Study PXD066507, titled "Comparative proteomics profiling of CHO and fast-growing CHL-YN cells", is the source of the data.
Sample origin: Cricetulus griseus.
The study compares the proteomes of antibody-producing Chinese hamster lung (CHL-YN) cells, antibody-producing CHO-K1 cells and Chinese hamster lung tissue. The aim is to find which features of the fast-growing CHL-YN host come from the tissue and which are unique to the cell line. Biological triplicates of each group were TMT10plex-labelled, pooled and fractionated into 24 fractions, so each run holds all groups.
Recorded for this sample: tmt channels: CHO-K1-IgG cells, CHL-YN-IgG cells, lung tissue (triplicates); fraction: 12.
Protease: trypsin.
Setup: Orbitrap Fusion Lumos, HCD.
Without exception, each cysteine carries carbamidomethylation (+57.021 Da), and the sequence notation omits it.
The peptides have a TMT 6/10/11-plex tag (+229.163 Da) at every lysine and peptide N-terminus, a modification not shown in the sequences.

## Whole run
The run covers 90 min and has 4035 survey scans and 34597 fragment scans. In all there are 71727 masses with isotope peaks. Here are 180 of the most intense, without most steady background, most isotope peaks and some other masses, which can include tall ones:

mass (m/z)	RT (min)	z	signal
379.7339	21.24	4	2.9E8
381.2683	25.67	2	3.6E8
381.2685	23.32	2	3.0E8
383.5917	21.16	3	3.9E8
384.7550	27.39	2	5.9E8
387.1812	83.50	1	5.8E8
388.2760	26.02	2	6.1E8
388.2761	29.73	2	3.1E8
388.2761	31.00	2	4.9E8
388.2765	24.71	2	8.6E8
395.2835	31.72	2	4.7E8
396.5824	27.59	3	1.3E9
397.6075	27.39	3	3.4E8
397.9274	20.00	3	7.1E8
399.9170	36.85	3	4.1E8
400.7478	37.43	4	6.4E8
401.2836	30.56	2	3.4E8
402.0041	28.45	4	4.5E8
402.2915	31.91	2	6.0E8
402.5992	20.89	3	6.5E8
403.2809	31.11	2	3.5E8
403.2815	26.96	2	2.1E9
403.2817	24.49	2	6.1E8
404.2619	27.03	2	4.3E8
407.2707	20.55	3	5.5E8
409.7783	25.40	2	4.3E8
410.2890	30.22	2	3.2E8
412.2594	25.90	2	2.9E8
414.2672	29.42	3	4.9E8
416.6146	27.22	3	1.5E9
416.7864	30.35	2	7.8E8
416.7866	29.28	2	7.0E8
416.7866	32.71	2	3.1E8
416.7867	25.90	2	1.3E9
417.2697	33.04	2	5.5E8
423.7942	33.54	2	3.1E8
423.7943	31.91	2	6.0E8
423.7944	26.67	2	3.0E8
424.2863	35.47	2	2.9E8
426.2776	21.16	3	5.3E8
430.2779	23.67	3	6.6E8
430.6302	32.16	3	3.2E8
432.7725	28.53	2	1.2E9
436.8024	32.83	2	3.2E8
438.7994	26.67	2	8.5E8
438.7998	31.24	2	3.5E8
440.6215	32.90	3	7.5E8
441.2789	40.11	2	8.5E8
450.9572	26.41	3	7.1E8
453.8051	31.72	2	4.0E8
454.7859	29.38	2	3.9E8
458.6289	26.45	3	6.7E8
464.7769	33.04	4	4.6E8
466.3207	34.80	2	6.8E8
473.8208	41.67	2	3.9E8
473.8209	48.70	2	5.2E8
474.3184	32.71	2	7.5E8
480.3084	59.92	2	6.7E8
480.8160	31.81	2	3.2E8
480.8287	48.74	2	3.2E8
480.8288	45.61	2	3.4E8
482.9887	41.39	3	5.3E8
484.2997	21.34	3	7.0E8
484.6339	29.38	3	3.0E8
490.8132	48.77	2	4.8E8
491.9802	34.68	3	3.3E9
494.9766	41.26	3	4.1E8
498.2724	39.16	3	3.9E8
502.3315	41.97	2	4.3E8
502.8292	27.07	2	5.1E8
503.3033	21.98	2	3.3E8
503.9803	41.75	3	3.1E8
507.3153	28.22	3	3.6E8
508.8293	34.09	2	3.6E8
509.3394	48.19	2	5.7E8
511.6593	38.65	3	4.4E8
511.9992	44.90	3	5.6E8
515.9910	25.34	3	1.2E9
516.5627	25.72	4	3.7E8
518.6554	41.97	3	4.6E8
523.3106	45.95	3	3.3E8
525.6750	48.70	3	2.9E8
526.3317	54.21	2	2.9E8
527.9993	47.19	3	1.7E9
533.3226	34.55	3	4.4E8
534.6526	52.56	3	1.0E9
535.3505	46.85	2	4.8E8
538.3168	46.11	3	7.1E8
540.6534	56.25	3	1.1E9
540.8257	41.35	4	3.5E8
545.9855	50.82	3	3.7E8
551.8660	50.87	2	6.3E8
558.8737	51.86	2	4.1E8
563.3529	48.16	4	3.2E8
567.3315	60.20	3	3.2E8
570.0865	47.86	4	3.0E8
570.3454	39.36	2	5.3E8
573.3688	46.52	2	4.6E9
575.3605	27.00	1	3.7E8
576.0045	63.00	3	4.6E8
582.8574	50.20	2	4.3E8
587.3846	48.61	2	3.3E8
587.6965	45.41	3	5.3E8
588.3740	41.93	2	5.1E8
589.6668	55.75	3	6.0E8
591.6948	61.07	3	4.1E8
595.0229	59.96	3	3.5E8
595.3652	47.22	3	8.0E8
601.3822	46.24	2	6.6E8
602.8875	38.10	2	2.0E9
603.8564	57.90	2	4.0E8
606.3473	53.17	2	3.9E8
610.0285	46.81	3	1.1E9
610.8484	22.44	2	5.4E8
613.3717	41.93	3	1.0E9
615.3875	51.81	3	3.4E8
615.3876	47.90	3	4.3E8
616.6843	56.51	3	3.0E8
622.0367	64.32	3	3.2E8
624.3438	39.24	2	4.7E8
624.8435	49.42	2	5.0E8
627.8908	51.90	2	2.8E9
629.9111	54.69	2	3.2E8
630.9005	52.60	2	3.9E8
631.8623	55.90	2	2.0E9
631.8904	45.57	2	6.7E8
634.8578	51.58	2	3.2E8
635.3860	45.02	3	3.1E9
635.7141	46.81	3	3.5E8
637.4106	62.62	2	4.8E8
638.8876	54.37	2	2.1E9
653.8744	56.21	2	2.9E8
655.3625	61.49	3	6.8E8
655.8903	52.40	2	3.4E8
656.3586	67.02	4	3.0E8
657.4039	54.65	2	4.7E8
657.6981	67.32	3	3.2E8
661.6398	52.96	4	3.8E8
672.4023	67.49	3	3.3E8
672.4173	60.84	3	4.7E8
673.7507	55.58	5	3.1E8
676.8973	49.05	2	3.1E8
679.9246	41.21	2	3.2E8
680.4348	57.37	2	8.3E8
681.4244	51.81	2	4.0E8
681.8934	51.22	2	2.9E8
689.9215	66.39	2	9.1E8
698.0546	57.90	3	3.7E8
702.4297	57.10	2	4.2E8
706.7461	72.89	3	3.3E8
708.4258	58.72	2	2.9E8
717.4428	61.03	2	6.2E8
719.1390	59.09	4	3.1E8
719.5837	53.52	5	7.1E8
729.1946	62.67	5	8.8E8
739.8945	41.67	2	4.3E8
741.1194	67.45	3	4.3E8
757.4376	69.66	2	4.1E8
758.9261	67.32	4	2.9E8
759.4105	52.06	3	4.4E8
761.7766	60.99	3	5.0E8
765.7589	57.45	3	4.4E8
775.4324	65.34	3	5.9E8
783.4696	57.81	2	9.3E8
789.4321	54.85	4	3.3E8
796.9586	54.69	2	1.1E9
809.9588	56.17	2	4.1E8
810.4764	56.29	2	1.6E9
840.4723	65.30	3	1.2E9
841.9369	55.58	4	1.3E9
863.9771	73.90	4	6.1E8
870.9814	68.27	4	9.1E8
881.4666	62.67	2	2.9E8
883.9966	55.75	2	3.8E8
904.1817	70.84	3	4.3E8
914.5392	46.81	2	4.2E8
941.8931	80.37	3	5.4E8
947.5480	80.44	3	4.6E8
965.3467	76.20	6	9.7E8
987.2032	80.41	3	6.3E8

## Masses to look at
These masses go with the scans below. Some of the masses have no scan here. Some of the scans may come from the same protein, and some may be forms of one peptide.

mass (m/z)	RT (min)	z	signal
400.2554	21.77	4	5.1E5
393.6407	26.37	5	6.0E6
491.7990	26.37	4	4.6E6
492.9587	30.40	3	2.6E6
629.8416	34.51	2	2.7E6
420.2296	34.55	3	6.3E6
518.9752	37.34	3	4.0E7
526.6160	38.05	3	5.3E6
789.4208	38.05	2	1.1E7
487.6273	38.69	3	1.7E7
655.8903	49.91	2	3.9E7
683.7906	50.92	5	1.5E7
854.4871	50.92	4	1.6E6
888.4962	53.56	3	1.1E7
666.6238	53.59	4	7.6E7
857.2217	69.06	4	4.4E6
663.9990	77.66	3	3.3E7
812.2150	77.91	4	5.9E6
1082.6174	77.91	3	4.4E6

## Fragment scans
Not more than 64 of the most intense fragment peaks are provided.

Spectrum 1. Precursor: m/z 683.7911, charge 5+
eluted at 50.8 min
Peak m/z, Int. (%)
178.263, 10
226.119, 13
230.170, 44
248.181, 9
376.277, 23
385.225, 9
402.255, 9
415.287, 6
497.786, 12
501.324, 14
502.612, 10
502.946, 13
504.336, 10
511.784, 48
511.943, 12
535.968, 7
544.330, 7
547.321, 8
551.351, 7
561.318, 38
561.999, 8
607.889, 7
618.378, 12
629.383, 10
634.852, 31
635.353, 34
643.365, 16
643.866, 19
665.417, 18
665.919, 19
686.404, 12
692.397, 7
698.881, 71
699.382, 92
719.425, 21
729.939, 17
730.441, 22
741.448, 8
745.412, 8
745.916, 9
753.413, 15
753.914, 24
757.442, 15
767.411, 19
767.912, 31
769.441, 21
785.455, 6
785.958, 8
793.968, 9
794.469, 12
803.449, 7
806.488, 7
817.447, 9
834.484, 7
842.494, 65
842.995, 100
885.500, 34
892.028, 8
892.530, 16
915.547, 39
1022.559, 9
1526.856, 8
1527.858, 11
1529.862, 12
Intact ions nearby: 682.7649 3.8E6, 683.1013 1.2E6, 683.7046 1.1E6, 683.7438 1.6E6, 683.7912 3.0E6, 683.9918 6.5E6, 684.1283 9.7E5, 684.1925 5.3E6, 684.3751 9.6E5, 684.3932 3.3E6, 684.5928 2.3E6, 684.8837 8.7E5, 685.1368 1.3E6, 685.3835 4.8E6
Annotated peaks:
mz,ion
376.28,y1
504.34,y2
618.38,y3
719.43,y4
915.55,y6
665.42,y8²⁺
729.94,y9²⁺
793.97,y10²⁺
842.49,y11²⁺
562.00,y11³⁺
892.03,y12²⁺
402.26,b2
501.32,b3
629.38,b4
686.40,b5
757.44,b6
885.50,b7
1022.56,b8
511.78,b8²⁺
561.32,b9²⁺
634.85,b10²⁺
698.88,b11²⁺
767.41,b12²⁺
511.94,b12³⁺
785.46,y10-NH3²⁺
226.12,int. PQ
415.29,int. GK
544.33,int. EGK
769.44,int. PQEGK
230.17,cleaved tag
635.35,b10²⁺ isotope
665.92,y8²⁺ isotope
699.38,b11²⁺ isotope
730.44,y9²⁺ isotope
767.91,b12²⁺ isotope
785.96,y10-NH3²⁺ isotope
794.47,y10²⁺ isotope
843.00,y11²⁺ isotope
892.53,y12²⁺ isotope
Potential peptides:
1. ATVQGAQHVFQHVVPQEGKPVTNQK (confidence 99%)
Source protein: Bleomycin hydrolase (A0A8C2LWQ4)

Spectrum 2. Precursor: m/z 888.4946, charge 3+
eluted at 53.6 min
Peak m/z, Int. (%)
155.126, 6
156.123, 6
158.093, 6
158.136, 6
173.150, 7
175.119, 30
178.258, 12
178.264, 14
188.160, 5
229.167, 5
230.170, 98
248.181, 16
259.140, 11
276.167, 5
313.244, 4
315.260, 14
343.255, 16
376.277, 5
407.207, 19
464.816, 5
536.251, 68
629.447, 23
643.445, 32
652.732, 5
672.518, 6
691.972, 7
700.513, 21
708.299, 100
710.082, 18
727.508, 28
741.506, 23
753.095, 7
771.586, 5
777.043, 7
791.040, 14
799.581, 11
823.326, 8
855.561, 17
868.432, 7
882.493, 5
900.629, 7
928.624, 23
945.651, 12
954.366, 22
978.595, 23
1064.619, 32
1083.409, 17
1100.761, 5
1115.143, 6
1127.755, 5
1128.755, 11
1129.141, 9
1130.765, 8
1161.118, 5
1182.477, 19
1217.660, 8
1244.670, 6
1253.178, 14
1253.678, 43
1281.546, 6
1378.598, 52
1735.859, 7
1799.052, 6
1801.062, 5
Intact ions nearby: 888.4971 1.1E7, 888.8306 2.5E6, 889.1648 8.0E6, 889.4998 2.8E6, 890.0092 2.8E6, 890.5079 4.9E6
Annotated peaks:
mz,ion
175.12,y1
276.17,y2
407.21,y3
536.25,y4
708.30,y6
823.33,y7
954.37,y8
1083.41,y9
1182.48,y10
1281.55,y11
1378.60,y12
1735.86,y13
868.43,y13²⁺
1161.12,y16²⁺
343.26,b1
700.51,b2
799.58,b3
928.62,b4
464.82,b4²⁺
643.45,b5²⁺
691.97,b6²⁺
741.51,b7²⁺
791.04,b8²⁺
855.56,b9²⁺
978.60,b11²⁺
1064.62,b13²⁺
1129.14,b14²⁺
158.09,y1-NH3
259.14,y2-NH3
315.26,a1
672.52,a2
771.59,a3
900.63,a4
882.49,p-H2O³⁺
230.17,cleaved tag
Potential peptides:
1. IKVEKPVVEMDGDEMTR (confidence 99%)
Source protein: Isocitrate dehydrogenase [NADP] (Idh2, G3IHC0)

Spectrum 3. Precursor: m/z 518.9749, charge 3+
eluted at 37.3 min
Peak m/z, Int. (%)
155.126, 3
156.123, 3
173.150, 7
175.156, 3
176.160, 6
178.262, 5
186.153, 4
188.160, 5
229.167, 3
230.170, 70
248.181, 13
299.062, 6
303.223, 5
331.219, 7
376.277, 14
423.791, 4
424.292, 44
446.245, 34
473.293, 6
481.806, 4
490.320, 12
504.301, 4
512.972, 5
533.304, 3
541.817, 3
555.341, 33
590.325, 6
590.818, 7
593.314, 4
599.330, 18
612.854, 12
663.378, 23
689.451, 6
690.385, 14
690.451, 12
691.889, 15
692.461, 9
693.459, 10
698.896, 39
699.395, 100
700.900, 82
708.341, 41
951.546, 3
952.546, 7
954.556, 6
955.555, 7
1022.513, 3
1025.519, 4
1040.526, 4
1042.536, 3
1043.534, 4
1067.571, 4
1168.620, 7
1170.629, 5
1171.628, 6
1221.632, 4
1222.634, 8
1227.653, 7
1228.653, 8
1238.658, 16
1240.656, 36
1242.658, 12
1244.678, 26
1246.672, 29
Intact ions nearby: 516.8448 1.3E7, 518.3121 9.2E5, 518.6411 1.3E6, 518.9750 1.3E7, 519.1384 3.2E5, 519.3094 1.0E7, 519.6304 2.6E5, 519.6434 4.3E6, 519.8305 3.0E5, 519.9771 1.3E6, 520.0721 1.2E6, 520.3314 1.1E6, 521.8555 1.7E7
Annotated peaks:
mz,ion
376.28,y1
490.32,y2
424.29,y3²⁺
481.81,y4²⁺
555.34,y5²⁺
612.85,y6²⁺
331.22,b1
446.25,b2
593.31,b3
708.34,b4
533.30,b5²⁺
590.33,b6²⁺
473.29,y2-NH3
303.22,a1
512.97,p-H2O³⁺
230.17,cleaved tag
Potential peptides:
1. TDFDKNK (confidence 99%)
Source protein: Isocitrate dehydrogenase [NADP] (Idh2, G3IHC0)

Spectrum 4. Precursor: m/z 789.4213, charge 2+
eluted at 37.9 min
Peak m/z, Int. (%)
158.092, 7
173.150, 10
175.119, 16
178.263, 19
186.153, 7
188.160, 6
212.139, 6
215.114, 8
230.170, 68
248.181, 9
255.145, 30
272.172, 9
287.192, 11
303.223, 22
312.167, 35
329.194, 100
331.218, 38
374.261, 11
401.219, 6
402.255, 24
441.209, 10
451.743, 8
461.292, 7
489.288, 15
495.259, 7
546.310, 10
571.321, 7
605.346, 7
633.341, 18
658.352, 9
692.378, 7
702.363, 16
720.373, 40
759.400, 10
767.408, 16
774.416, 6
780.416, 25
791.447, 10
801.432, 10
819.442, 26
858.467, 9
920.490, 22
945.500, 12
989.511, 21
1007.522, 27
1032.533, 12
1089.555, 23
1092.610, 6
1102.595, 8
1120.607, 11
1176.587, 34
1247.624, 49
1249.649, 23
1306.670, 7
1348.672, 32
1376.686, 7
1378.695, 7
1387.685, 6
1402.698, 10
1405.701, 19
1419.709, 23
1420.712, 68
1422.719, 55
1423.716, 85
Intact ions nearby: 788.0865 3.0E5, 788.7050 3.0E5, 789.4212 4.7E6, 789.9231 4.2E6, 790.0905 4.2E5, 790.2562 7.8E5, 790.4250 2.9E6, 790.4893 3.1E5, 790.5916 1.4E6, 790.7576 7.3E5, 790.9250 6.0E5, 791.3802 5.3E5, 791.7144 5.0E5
Annotated peaks:
mz,ion
175.12,y1
272.17,y2
329.19,y3
571.32,y5
658.35,y6
759.40,y7
858.47,y8
945.50,y9
1032.53,y10
1089.56,y11
1176.59,y12
1247.62,y13
331.22,b1
402.26,b2
489.29,b3
546.31,b4
633.34,b5
720.37,b6
819.44,b7
920.49,b8
1007.52,b9
1120.61,b10
1249.65,b11
1306.67,b12
158.09,y1-NH3
255.15,y2-NH3
312.17,y3-NH3
441.21,y4-NH3
702.36,b6-H2O
801.43,b7-H2O
989.51,b9-H2O
1102.60,b10-H2O
303.22,a1
374.26,a2
461.29,a3
605.35,a5
692.38,a6
791.45,a7
1092.61,a10
780.42,p-H2O²⁺
230.17,cleaved tag
Potential peptides:
1. TASGSSVTSLEGPR (confidence 99%)
Source protein: Protein NDRG1 isoform X2 (Ndrg1, A0A8C2LCH3)

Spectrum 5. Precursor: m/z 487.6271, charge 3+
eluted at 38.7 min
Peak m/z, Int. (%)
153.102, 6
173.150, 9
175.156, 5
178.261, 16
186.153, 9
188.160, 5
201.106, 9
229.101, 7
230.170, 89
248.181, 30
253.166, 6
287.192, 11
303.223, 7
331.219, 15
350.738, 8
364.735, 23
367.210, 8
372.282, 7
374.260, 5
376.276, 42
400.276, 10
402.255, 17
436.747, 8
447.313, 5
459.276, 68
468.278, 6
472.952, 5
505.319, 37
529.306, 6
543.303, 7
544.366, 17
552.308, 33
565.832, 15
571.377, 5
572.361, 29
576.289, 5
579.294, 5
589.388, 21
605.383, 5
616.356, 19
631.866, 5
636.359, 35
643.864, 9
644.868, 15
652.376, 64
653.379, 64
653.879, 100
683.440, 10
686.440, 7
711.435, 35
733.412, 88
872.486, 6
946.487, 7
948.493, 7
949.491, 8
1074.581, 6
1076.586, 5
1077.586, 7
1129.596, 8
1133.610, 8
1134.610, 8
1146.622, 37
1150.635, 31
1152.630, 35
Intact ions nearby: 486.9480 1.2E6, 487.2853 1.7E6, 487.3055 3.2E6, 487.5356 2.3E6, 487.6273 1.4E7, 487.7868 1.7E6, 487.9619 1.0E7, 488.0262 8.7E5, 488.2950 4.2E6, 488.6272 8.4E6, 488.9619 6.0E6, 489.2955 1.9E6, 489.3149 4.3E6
Annotated peaks:
mz,ion
376.28,y1
505.32,y2
253.17,y2²⁺
636.36,y3
733.41,y4
367.21,y4²⁺
565.83,y8²⁺
331.22,b1
402.26,b2
459.28,b3
572.36,b4
364.74,b5²⁺
543.30,b8²⁺
872.49,y5-NH3
436.75,y5-NH3²⁺
711.44,b5-NH3
303.22,a1
374.26,a2
544.37,a4
230.17,cleaved tag
Potential peptides:
1. TAGLRPMEK (confidence 99%)
Source protein: Glycylpeptide N-tetradecanoyltransferase (Nmt1, A0A8C2MNF6)

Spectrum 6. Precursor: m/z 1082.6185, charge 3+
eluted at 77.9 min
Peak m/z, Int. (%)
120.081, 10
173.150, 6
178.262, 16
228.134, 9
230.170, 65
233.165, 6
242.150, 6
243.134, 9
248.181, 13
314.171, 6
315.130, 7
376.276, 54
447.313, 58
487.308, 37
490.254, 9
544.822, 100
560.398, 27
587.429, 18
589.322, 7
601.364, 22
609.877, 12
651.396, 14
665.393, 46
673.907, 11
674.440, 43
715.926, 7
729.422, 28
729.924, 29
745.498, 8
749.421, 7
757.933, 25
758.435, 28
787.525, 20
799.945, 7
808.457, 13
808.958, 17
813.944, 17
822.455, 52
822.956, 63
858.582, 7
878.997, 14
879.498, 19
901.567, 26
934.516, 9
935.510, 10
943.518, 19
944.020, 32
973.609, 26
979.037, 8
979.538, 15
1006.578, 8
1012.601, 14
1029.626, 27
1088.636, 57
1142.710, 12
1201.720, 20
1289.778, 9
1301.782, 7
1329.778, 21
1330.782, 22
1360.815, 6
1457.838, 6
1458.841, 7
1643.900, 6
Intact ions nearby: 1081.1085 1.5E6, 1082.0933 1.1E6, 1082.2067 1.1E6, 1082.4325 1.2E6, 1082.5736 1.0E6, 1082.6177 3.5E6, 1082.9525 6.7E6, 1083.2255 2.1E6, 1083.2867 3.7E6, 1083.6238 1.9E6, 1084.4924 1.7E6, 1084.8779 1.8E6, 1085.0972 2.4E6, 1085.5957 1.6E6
Annotated peaks:
mz,ion
376.28,y1
447.31,y2
560.40,y3
674.44,y4
787.53,y5
901.57,y6
1029.63,y7
1142.71,y8
1289.78,y9
1360.82,y10
587.43,b1
745.50,b3
858.58,b4
973.61,b5
487.31,b5²⁺
1088.64,b6
544.82,b6²⁺
1201.72,b7
601.36,b7²⁺
1329.78,b8
665.39,b8²⁺
1457.84,b9
729.42,b9²⁺
757.93,b10²⁺
1643.90,b11
822.46,b11²⁺
879.00,b12²⁺
943.52,b13²⁺
979.04,b14²⁺
1012.60,y7-NH3
749.42,b10-NH3²⁺
813.94,b11-NH3²⁺
934.52,b13-H2O²⁺
1301.78,a8
228.13,int. NL
242.15,int. LQ
243.13,int. EL
314.17,int. LEA
315.13,int. QGE
120.08,imm F
230.17,cleaved tag
729.92,b9²⁺ isotope
758.44,b10²⁺ isotope
822.96,b11²⁺ isotope
879.50,b12²⁺ isotope
944.02,b13²⁺ isotope
979.54,b14²⁺ isotope
1330.78,b8 isotope
1458.84,b9 isotope
Potential peptides:
1. KGTIDDLQQGELEAFIQNLNLAK (confidence 99%)
Source protein: CCAAT/enhancer-binding protein zeta (Cebpz, G3HX93)

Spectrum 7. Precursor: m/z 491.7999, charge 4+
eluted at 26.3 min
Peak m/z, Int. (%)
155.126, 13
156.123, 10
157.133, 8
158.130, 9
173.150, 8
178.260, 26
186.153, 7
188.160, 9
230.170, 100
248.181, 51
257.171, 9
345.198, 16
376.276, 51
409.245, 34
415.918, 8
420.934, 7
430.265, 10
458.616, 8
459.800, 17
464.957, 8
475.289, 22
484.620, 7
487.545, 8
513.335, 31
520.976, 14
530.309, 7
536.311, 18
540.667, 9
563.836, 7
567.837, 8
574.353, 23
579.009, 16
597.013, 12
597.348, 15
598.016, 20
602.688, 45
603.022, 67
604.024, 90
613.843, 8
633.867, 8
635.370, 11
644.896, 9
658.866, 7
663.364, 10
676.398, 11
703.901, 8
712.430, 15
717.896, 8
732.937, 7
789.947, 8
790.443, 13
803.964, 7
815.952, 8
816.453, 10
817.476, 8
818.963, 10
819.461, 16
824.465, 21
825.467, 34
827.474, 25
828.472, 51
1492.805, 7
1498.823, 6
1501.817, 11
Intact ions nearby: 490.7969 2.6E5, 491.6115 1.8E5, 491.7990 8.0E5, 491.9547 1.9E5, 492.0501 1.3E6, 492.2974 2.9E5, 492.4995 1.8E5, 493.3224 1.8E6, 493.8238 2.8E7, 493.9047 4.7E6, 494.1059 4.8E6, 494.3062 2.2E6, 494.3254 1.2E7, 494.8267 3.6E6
Annotated peaks:
mz,ion
376.28,y1
513.34,y2
257.17,y2²⁺
676.40,y3
790.44,y4
574.35,y5²⁺
540.67,y7³⁺
345.20,b1
817.48,b3
409.25,b3²⁺
644.90,b5²⁺
430.27,b5³⁺
484.62,b6³⁺
530.31,b7³⁺
487.55,p-NH3⁴⁺
635.37,int. KNY
230.17,cleaved tag
Potential peptides:
1. DKDKNYHK (confidence 99%)
Source protein: Bleomycin hydrolase (A0A8C2LWQ4)

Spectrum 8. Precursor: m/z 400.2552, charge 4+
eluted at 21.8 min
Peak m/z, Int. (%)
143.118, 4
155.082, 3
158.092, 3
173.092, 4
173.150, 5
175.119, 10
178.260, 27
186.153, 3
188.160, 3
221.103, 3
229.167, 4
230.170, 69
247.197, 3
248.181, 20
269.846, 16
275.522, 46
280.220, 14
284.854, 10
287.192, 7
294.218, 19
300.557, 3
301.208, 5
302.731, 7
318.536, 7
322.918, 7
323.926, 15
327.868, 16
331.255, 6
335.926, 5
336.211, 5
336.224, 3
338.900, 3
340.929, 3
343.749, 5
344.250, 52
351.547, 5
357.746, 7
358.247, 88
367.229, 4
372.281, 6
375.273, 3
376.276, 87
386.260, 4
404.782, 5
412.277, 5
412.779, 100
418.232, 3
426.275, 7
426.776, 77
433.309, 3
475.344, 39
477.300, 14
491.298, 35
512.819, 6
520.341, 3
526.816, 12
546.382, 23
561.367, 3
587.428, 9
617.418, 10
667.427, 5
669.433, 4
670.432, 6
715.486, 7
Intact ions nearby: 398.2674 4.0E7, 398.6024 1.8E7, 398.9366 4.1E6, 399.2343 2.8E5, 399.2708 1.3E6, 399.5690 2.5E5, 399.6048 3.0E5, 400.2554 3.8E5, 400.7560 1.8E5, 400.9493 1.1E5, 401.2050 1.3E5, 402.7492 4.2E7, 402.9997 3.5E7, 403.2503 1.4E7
Annotated peaks:
mz,ion
376.28,y1
475.34,y2
546.38,y3
617.42,y4
587.43,b1
294.22,b1²⁺
715.49,b2
358.25,b2²⁺
426.78,b3²⁺
284.85,b3³⁺
491.30,b4²⁺
327.87,b4³⁺
526.82,b5²⁺
351.55,b5³⁺
230.17,cleaved tag
Potential peptides:
1. KQHEAAVK (confidence 99%)
Source protein: Centrosomal protein of 131 kDa isoform X1 (Cep131, A0A9J7JNT5)

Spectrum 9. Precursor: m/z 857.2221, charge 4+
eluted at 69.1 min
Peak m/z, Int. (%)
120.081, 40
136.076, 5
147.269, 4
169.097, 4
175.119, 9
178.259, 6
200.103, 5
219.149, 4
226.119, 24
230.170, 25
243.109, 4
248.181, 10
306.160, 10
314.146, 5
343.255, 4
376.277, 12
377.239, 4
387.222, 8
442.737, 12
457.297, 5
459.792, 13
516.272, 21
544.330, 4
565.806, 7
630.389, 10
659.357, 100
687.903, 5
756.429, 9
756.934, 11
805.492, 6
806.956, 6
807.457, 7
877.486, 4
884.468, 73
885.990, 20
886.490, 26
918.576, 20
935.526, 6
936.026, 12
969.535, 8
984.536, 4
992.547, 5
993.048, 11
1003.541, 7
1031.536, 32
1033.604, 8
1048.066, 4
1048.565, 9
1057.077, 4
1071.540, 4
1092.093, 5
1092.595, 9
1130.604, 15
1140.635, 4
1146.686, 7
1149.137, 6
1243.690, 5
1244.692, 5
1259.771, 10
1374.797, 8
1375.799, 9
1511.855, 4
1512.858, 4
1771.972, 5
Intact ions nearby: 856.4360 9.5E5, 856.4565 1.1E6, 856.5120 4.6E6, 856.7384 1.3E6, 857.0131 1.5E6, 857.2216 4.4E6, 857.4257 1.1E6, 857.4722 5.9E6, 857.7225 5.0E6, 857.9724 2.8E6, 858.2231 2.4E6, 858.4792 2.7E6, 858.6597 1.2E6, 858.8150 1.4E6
Annotated peaks:
mz,ion
175.12,y1
805.49,y4
918.58,y5
459.79,y5²⁺
1033.60,y6
1146.69,y7
1259.77,y8
630.39,y8²⁺
1374.80,y9
687.90,y9²⁺
1511.86,y10
756.43,y10²⁺
806.96,y11²⁺
885.99,y13²⁺
935.53,y14²⁺
992.55,y15²⁺
1092.09,y17²⁺
343.26,b1
457.30,b2
544.33,b3
659.36,b4
884.47,b6
1031.54,b7
1130.60,b8
1243.69,b9
877.49,y13-NH3²⁺
1048.07,y16-NH3²⁺
1003.54,a7
200.10,int. AQ
226.12,int. PQ
243.11,int. QN
314.15,int. AQN
120.08,imm F
230.17,cleaved tag
756.93,y10²⁺ isotope
807.46,y11²⁺ isotope
886.49,y13²⁺ isotope
936.03,y14²⁺ isotope
1048.57,y16-NH3²⁺ isotope
1092.60,y17²⁺ isotope
1244.69,b9 isotope
1375.80,y9 isotope
1512.86,y10 isotope
Potential peptides:
1. LNSDPQFVLAQNVGTTHDLLDICLKR (confidence 99%)
Source protein: Bleomycin hydrolase (A0A8C2LWQ4)

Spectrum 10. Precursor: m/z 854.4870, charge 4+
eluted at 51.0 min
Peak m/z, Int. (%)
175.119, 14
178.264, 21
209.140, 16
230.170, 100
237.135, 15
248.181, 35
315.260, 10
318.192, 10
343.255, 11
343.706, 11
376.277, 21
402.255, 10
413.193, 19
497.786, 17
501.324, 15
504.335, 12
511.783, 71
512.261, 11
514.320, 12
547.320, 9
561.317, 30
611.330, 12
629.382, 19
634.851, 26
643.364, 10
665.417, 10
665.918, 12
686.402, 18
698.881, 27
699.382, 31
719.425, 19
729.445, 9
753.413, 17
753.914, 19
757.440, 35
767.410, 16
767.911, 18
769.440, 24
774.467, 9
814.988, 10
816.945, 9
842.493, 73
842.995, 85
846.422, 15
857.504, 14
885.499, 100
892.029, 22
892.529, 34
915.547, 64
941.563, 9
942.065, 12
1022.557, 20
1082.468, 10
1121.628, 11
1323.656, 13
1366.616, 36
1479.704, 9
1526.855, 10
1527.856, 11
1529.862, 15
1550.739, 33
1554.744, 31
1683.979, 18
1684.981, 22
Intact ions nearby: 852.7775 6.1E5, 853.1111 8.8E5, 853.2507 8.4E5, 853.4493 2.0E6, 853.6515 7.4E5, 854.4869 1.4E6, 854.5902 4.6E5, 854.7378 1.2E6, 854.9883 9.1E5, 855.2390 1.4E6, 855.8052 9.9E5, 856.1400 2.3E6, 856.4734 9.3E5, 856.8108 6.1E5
The same neutral mass as scan 1, in a different charge state and at about the same time. The peaks in common include scan 1's b12²⁺, y1, y2, y4, y6, y8²⁺, y11²⁺ and y12²⁺.
Annotated peaks:
mz,ion
376.28,y1
504.34,y2
719.43,y4
915.55,y6
665.42,y8²⁺
1683.98,y11
842.49,y11²⁺
892.03,y12²⁺
941.56,y13²⁺
402.26,b2
501.32,b3
629.38,b4
686.40,b5
757.44,b6
885.50,b7
1022.56,b8
511.78,b8²⁺
1121.63,b9
561.32,b9²⁺
634.85,b10²⁺
698.88,b11²⁺
767.41,b12²⁺
816.95,b13²⁺
729.45,a6
857.50,a7
209.14,int. HV-CO
237.14,int. HV
413.19,int. FQH
512.26,int. QHVF
769.44,int. PQEGK
230.17,cleaved tag
665.92,y8²⁺ isotope
699.38,b11²⁺ isotope
767.91,b12²⁺ isotope
843.00,y11²⁺ isotope
892.53,y12²⁺ isotope
942.07,y13²⁺ isotope
1684.98,y11 isotope
Potential peptides:
1. ATVQGAQHVFQHVVPQEGKPVTNQK (confidence 99%)
Source protein: Bleomycin hydrolase (A0A8C2LWQ4)

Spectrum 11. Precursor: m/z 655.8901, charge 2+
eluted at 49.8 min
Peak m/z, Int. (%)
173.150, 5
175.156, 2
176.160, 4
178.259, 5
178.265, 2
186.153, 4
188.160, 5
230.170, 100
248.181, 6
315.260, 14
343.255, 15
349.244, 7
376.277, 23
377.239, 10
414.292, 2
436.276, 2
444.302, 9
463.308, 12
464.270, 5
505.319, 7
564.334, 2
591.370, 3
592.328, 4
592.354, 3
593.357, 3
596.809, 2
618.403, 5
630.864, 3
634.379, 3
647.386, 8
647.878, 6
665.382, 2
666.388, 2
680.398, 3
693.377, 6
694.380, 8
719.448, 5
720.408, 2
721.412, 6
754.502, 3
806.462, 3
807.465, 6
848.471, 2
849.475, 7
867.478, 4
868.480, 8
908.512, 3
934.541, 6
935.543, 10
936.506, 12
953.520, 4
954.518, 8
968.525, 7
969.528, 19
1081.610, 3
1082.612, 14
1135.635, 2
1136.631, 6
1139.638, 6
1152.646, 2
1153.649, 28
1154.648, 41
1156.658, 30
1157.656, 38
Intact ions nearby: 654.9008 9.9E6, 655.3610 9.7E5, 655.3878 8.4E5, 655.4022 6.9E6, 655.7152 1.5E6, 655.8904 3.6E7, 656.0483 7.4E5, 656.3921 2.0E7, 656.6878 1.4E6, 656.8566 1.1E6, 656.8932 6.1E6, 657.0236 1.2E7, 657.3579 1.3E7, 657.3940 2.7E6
Annotated peaks:
mz,ion
376.28,y1
505.32,y2
618.40,y3
719.45,y4
934.54,y6
377.24,b1
464.27,b2
592.33,b3
693.38,b4
806.46,b5
349.24,a1
436.28,a2
564.33,a3
665.38,a4
230.17,cleaved tag
Potential peptides:
1. FSQTLEK (confidence 98%)
Source protein: Isocitrate dehydrogenase [NADP] (Idh2, G3IHC0)

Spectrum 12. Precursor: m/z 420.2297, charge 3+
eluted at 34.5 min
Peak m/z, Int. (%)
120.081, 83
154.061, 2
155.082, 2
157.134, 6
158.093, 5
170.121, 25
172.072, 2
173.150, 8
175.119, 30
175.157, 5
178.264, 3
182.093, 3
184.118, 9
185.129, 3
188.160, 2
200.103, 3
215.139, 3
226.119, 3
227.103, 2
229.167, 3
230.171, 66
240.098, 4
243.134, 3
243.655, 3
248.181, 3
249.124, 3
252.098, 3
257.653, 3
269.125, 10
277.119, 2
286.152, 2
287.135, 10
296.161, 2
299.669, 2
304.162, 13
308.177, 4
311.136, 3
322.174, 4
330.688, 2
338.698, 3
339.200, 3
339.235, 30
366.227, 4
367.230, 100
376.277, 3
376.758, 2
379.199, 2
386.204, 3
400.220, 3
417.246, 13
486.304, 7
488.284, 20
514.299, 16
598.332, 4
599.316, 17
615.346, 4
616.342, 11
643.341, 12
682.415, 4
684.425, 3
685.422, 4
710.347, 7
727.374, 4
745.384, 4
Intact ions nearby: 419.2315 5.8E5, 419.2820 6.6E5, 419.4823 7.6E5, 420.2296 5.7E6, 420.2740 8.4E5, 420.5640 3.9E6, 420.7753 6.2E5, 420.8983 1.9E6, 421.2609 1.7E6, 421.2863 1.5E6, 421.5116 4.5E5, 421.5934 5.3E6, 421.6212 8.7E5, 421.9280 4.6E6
Annotated peaks:
mz,ion
175.12,y1
304.16,y2
417.25,y3
488.28,y4
616.34,y5
745.38,y6
367.23,b1
184.12,b1²⁺
514.30,b2
257.65,b2²⁺
643.34,b3
322.17,b3²⁺
386.20,b4²⁺
158.09,y1-NH3
286.15,y2-H2O
287.14,y2-NH3
400.22,y3-NH3
598.33,y5-H2O
599.32,y5-NH3
299.67,y5-H2O²⁺
727.37,y6-H2O
339.24,a1
486.30,a2
615.35,a3
157.13,int. AI-CO
185.13,int. AI
200.10,int. QA
215.14,int. IE-CO
243.13,int. IE
249.12,int. FE-CO
277.12,int. FE
120.08,imm F
230.17,cleaved tag
Potential peptides:
1. HFEQAIER (confidence 99%)
Source protein: AFG3-like protein 2 isoform X2 (Afg3l2, A0A9J7JHN4)

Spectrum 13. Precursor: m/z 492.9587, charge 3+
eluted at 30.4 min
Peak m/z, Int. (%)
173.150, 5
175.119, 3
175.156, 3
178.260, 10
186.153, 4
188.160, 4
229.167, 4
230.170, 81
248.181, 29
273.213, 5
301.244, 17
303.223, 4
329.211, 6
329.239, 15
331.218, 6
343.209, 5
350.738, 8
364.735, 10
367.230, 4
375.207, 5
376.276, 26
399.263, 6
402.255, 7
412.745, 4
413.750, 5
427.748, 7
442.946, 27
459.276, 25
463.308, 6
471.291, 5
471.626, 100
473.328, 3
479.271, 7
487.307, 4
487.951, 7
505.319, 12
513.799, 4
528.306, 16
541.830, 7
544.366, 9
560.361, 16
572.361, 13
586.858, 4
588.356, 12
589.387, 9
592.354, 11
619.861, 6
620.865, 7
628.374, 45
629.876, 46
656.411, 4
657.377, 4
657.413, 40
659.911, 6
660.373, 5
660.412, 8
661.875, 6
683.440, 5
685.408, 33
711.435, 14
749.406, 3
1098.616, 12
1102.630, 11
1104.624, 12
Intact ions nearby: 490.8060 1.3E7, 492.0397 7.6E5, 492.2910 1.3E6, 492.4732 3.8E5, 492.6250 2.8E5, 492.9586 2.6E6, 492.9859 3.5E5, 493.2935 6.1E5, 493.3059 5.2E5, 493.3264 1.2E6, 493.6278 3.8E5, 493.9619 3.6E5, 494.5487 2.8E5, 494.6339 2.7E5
Against scan 5, the neutral mass is about 15.99 Da heavier. Shared peaks include scan 5's b1, b2, b3, b4, b5²⁺, y1 and y2. Shifted by that mass, divided by the ion's charge: that scan's y4 to 749.41, y4²⁺ to 375.21.
Annotated peaks:
mz,ion
376.28,y1
505.32,y2
749.41,y4
375.21,y4²⁺
331.22,b1
402.26,b2
459.28,b3
572.36,b4
364.74,b5²⁺
487.31,y2-H2O
588.36,y3-CH4SO
685.41,y4-CH4SO
343.21,y4-CH4SO²⁺
711.44,b5-NH3
303.22,a1
544.37,a4
471.63,p-CH4SO³⁺
230.17,cleaved tag
Potential peptides:
1. TAGLRPM[+15.9949]EK (confidence 99%)
Source protein: Glycylpeptide N-tetradecanoyltransferase (Nmt1, A0A8C2MNF6)

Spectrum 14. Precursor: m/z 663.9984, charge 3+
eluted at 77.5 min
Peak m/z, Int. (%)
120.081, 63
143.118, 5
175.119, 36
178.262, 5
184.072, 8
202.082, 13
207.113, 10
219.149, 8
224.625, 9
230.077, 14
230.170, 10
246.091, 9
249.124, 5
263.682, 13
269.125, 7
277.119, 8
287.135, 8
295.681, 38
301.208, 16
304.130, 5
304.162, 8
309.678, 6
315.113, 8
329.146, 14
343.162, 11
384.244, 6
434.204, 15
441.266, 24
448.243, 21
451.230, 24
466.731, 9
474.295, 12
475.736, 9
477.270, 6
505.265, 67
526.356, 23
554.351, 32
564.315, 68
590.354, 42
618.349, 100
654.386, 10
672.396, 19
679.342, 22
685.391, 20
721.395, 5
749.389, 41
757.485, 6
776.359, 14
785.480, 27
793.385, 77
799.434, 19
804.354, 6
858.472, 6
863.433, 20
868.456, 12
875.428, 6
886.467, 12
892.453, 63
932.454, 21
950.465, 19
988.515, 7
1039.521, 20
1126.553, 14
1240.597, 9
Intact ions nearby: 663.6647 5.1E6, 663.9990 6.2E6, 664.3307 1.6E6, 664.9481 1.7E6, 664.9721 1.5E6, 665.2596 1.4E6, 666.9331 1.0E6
Annotated peaks: none
Potential peptides: unknown

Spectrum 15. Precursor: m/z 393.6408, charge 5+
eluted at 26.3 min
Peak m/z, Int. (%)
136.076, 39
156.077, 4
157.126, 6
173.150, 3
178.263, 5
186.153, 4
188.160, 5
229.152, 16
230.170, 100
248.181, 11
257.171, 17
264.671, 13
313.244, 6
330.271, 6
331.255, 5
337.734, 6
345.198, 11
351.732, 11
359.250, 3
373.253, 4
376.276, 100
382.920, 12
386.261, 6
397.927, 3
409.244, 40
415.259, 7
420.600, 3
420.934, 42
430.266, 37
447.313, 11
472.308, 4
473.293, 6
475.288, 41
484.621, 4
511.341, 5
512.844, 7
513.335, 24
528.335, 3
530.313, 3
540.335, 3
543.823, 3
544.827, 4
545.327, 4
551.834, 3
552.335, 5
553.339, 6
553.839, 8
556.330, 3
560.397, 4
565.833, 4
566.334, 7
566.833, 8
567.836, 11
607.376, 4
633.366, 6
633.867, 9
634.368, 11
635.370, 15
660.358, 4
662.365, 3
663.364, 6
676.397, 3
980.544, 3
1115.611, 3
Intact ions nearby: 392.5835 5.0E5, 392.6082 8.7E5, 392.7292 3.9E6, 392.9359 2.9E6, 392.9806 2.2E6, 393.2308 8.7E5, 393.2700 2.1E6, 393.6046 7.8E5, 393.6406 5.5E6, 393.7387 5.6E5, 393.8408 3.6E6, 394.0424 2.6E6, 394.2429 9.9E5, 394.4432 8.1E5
Same neutral mass as scan 7, in a different charge state and at about the same time. Recurring here: scan 7's b3²⁺, b5³⁺, b6³⁺, b7³⁺, y1, y2, y2²⁺ and y3.
Annotated peaks:
mz,ion
376.28,y1
513.34,y2
257.17,y2²⁺
676.40,y3
345.20,b1
351.73,b2²⁺
409.24,b3²⁺
430.27,b5³⁺
484.62,b6³⁺
530.31,b7³⁺
359.25,y1-NH3
635.37,int. KNY
136.08,imm Y
230.17,cleaved tag
Potential peptides:
1. DKDKNYHK (confidence 99%)
Source protein: Bleomycin hydrolase (A0A8C2LWQ4)

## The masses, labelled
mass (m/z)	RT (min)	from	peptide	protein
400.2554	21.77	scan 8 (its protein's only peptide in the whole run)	KQHEAAVK	Cep131 (rests on one peptide)
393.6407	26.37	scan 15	DKDKNYHK	Bleomycin hydrolase (A0A8C2LWQ4)
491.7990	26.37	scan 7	DKDKNYHK	Bleomycin hydrolase (A0A8C2LWQ4)
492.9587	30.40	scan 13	TAGLRPM[+15.9949]EK	Nmt1
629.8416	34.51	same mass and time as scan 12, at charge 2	HFEQAIER	Afg3l2
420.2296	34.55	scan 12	HFEQAIER	Afg3l2
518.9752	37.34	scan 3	TDFDKNK	Idh2
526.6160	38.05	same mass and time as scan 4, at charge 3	TASGSSVTSLEGPR	Ndrg1
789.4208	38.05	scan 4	TASGSSVTSLEGPR	Ndrg1
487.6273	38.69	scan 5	TAGLRPMEK	Nmt1
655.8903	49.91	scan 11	FSQTLEK	Idh2
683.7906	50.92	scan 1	ATVQGAQHVFQHVVPQEGKPVTNQK	Bleomycin hydrolase (A0A8C2LWQ4)
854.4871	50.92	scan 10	ATVQGAQHVFQHVVPQEGKPVTNQK	Bleomycin hydrolase (A0A8C2LWQ4)
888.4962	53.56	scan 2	IKVEKPVVEMDGDEMTR	Idh2
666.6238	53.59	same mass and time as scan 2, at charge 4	IKVEKPVVEMDGDEMTR	Idh2
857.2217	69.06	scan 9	LNSDPQFVLAQNVGTTHDLLDICLKR	Bleomycin hydrolase (A0A8C2LWQ4)
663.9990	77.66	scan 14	not assigned	-
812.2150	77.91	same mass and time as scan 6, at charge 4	KGTIDDLQQGELEAFIQNLNLAK	Cebpz
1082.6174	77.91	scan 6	KGTIDDLQQGELEAFIQNLNLAK	Cebpz

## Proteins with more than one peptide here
- Scans 1, 7, 9, 10 and 15: 3 peptides of Bleomycin hydrolase (A0A8C2LWQ4). These scans cover residues 18-68 and 237-244 of its 458 residues.
- Scans 2, 3 and 11: 3 peptides of Isocitrate dehydrogenase [NADP] (Idh2, G3IHC0). These scans cover residues 44-60, 276-282 and 394-400 of its 452 residues.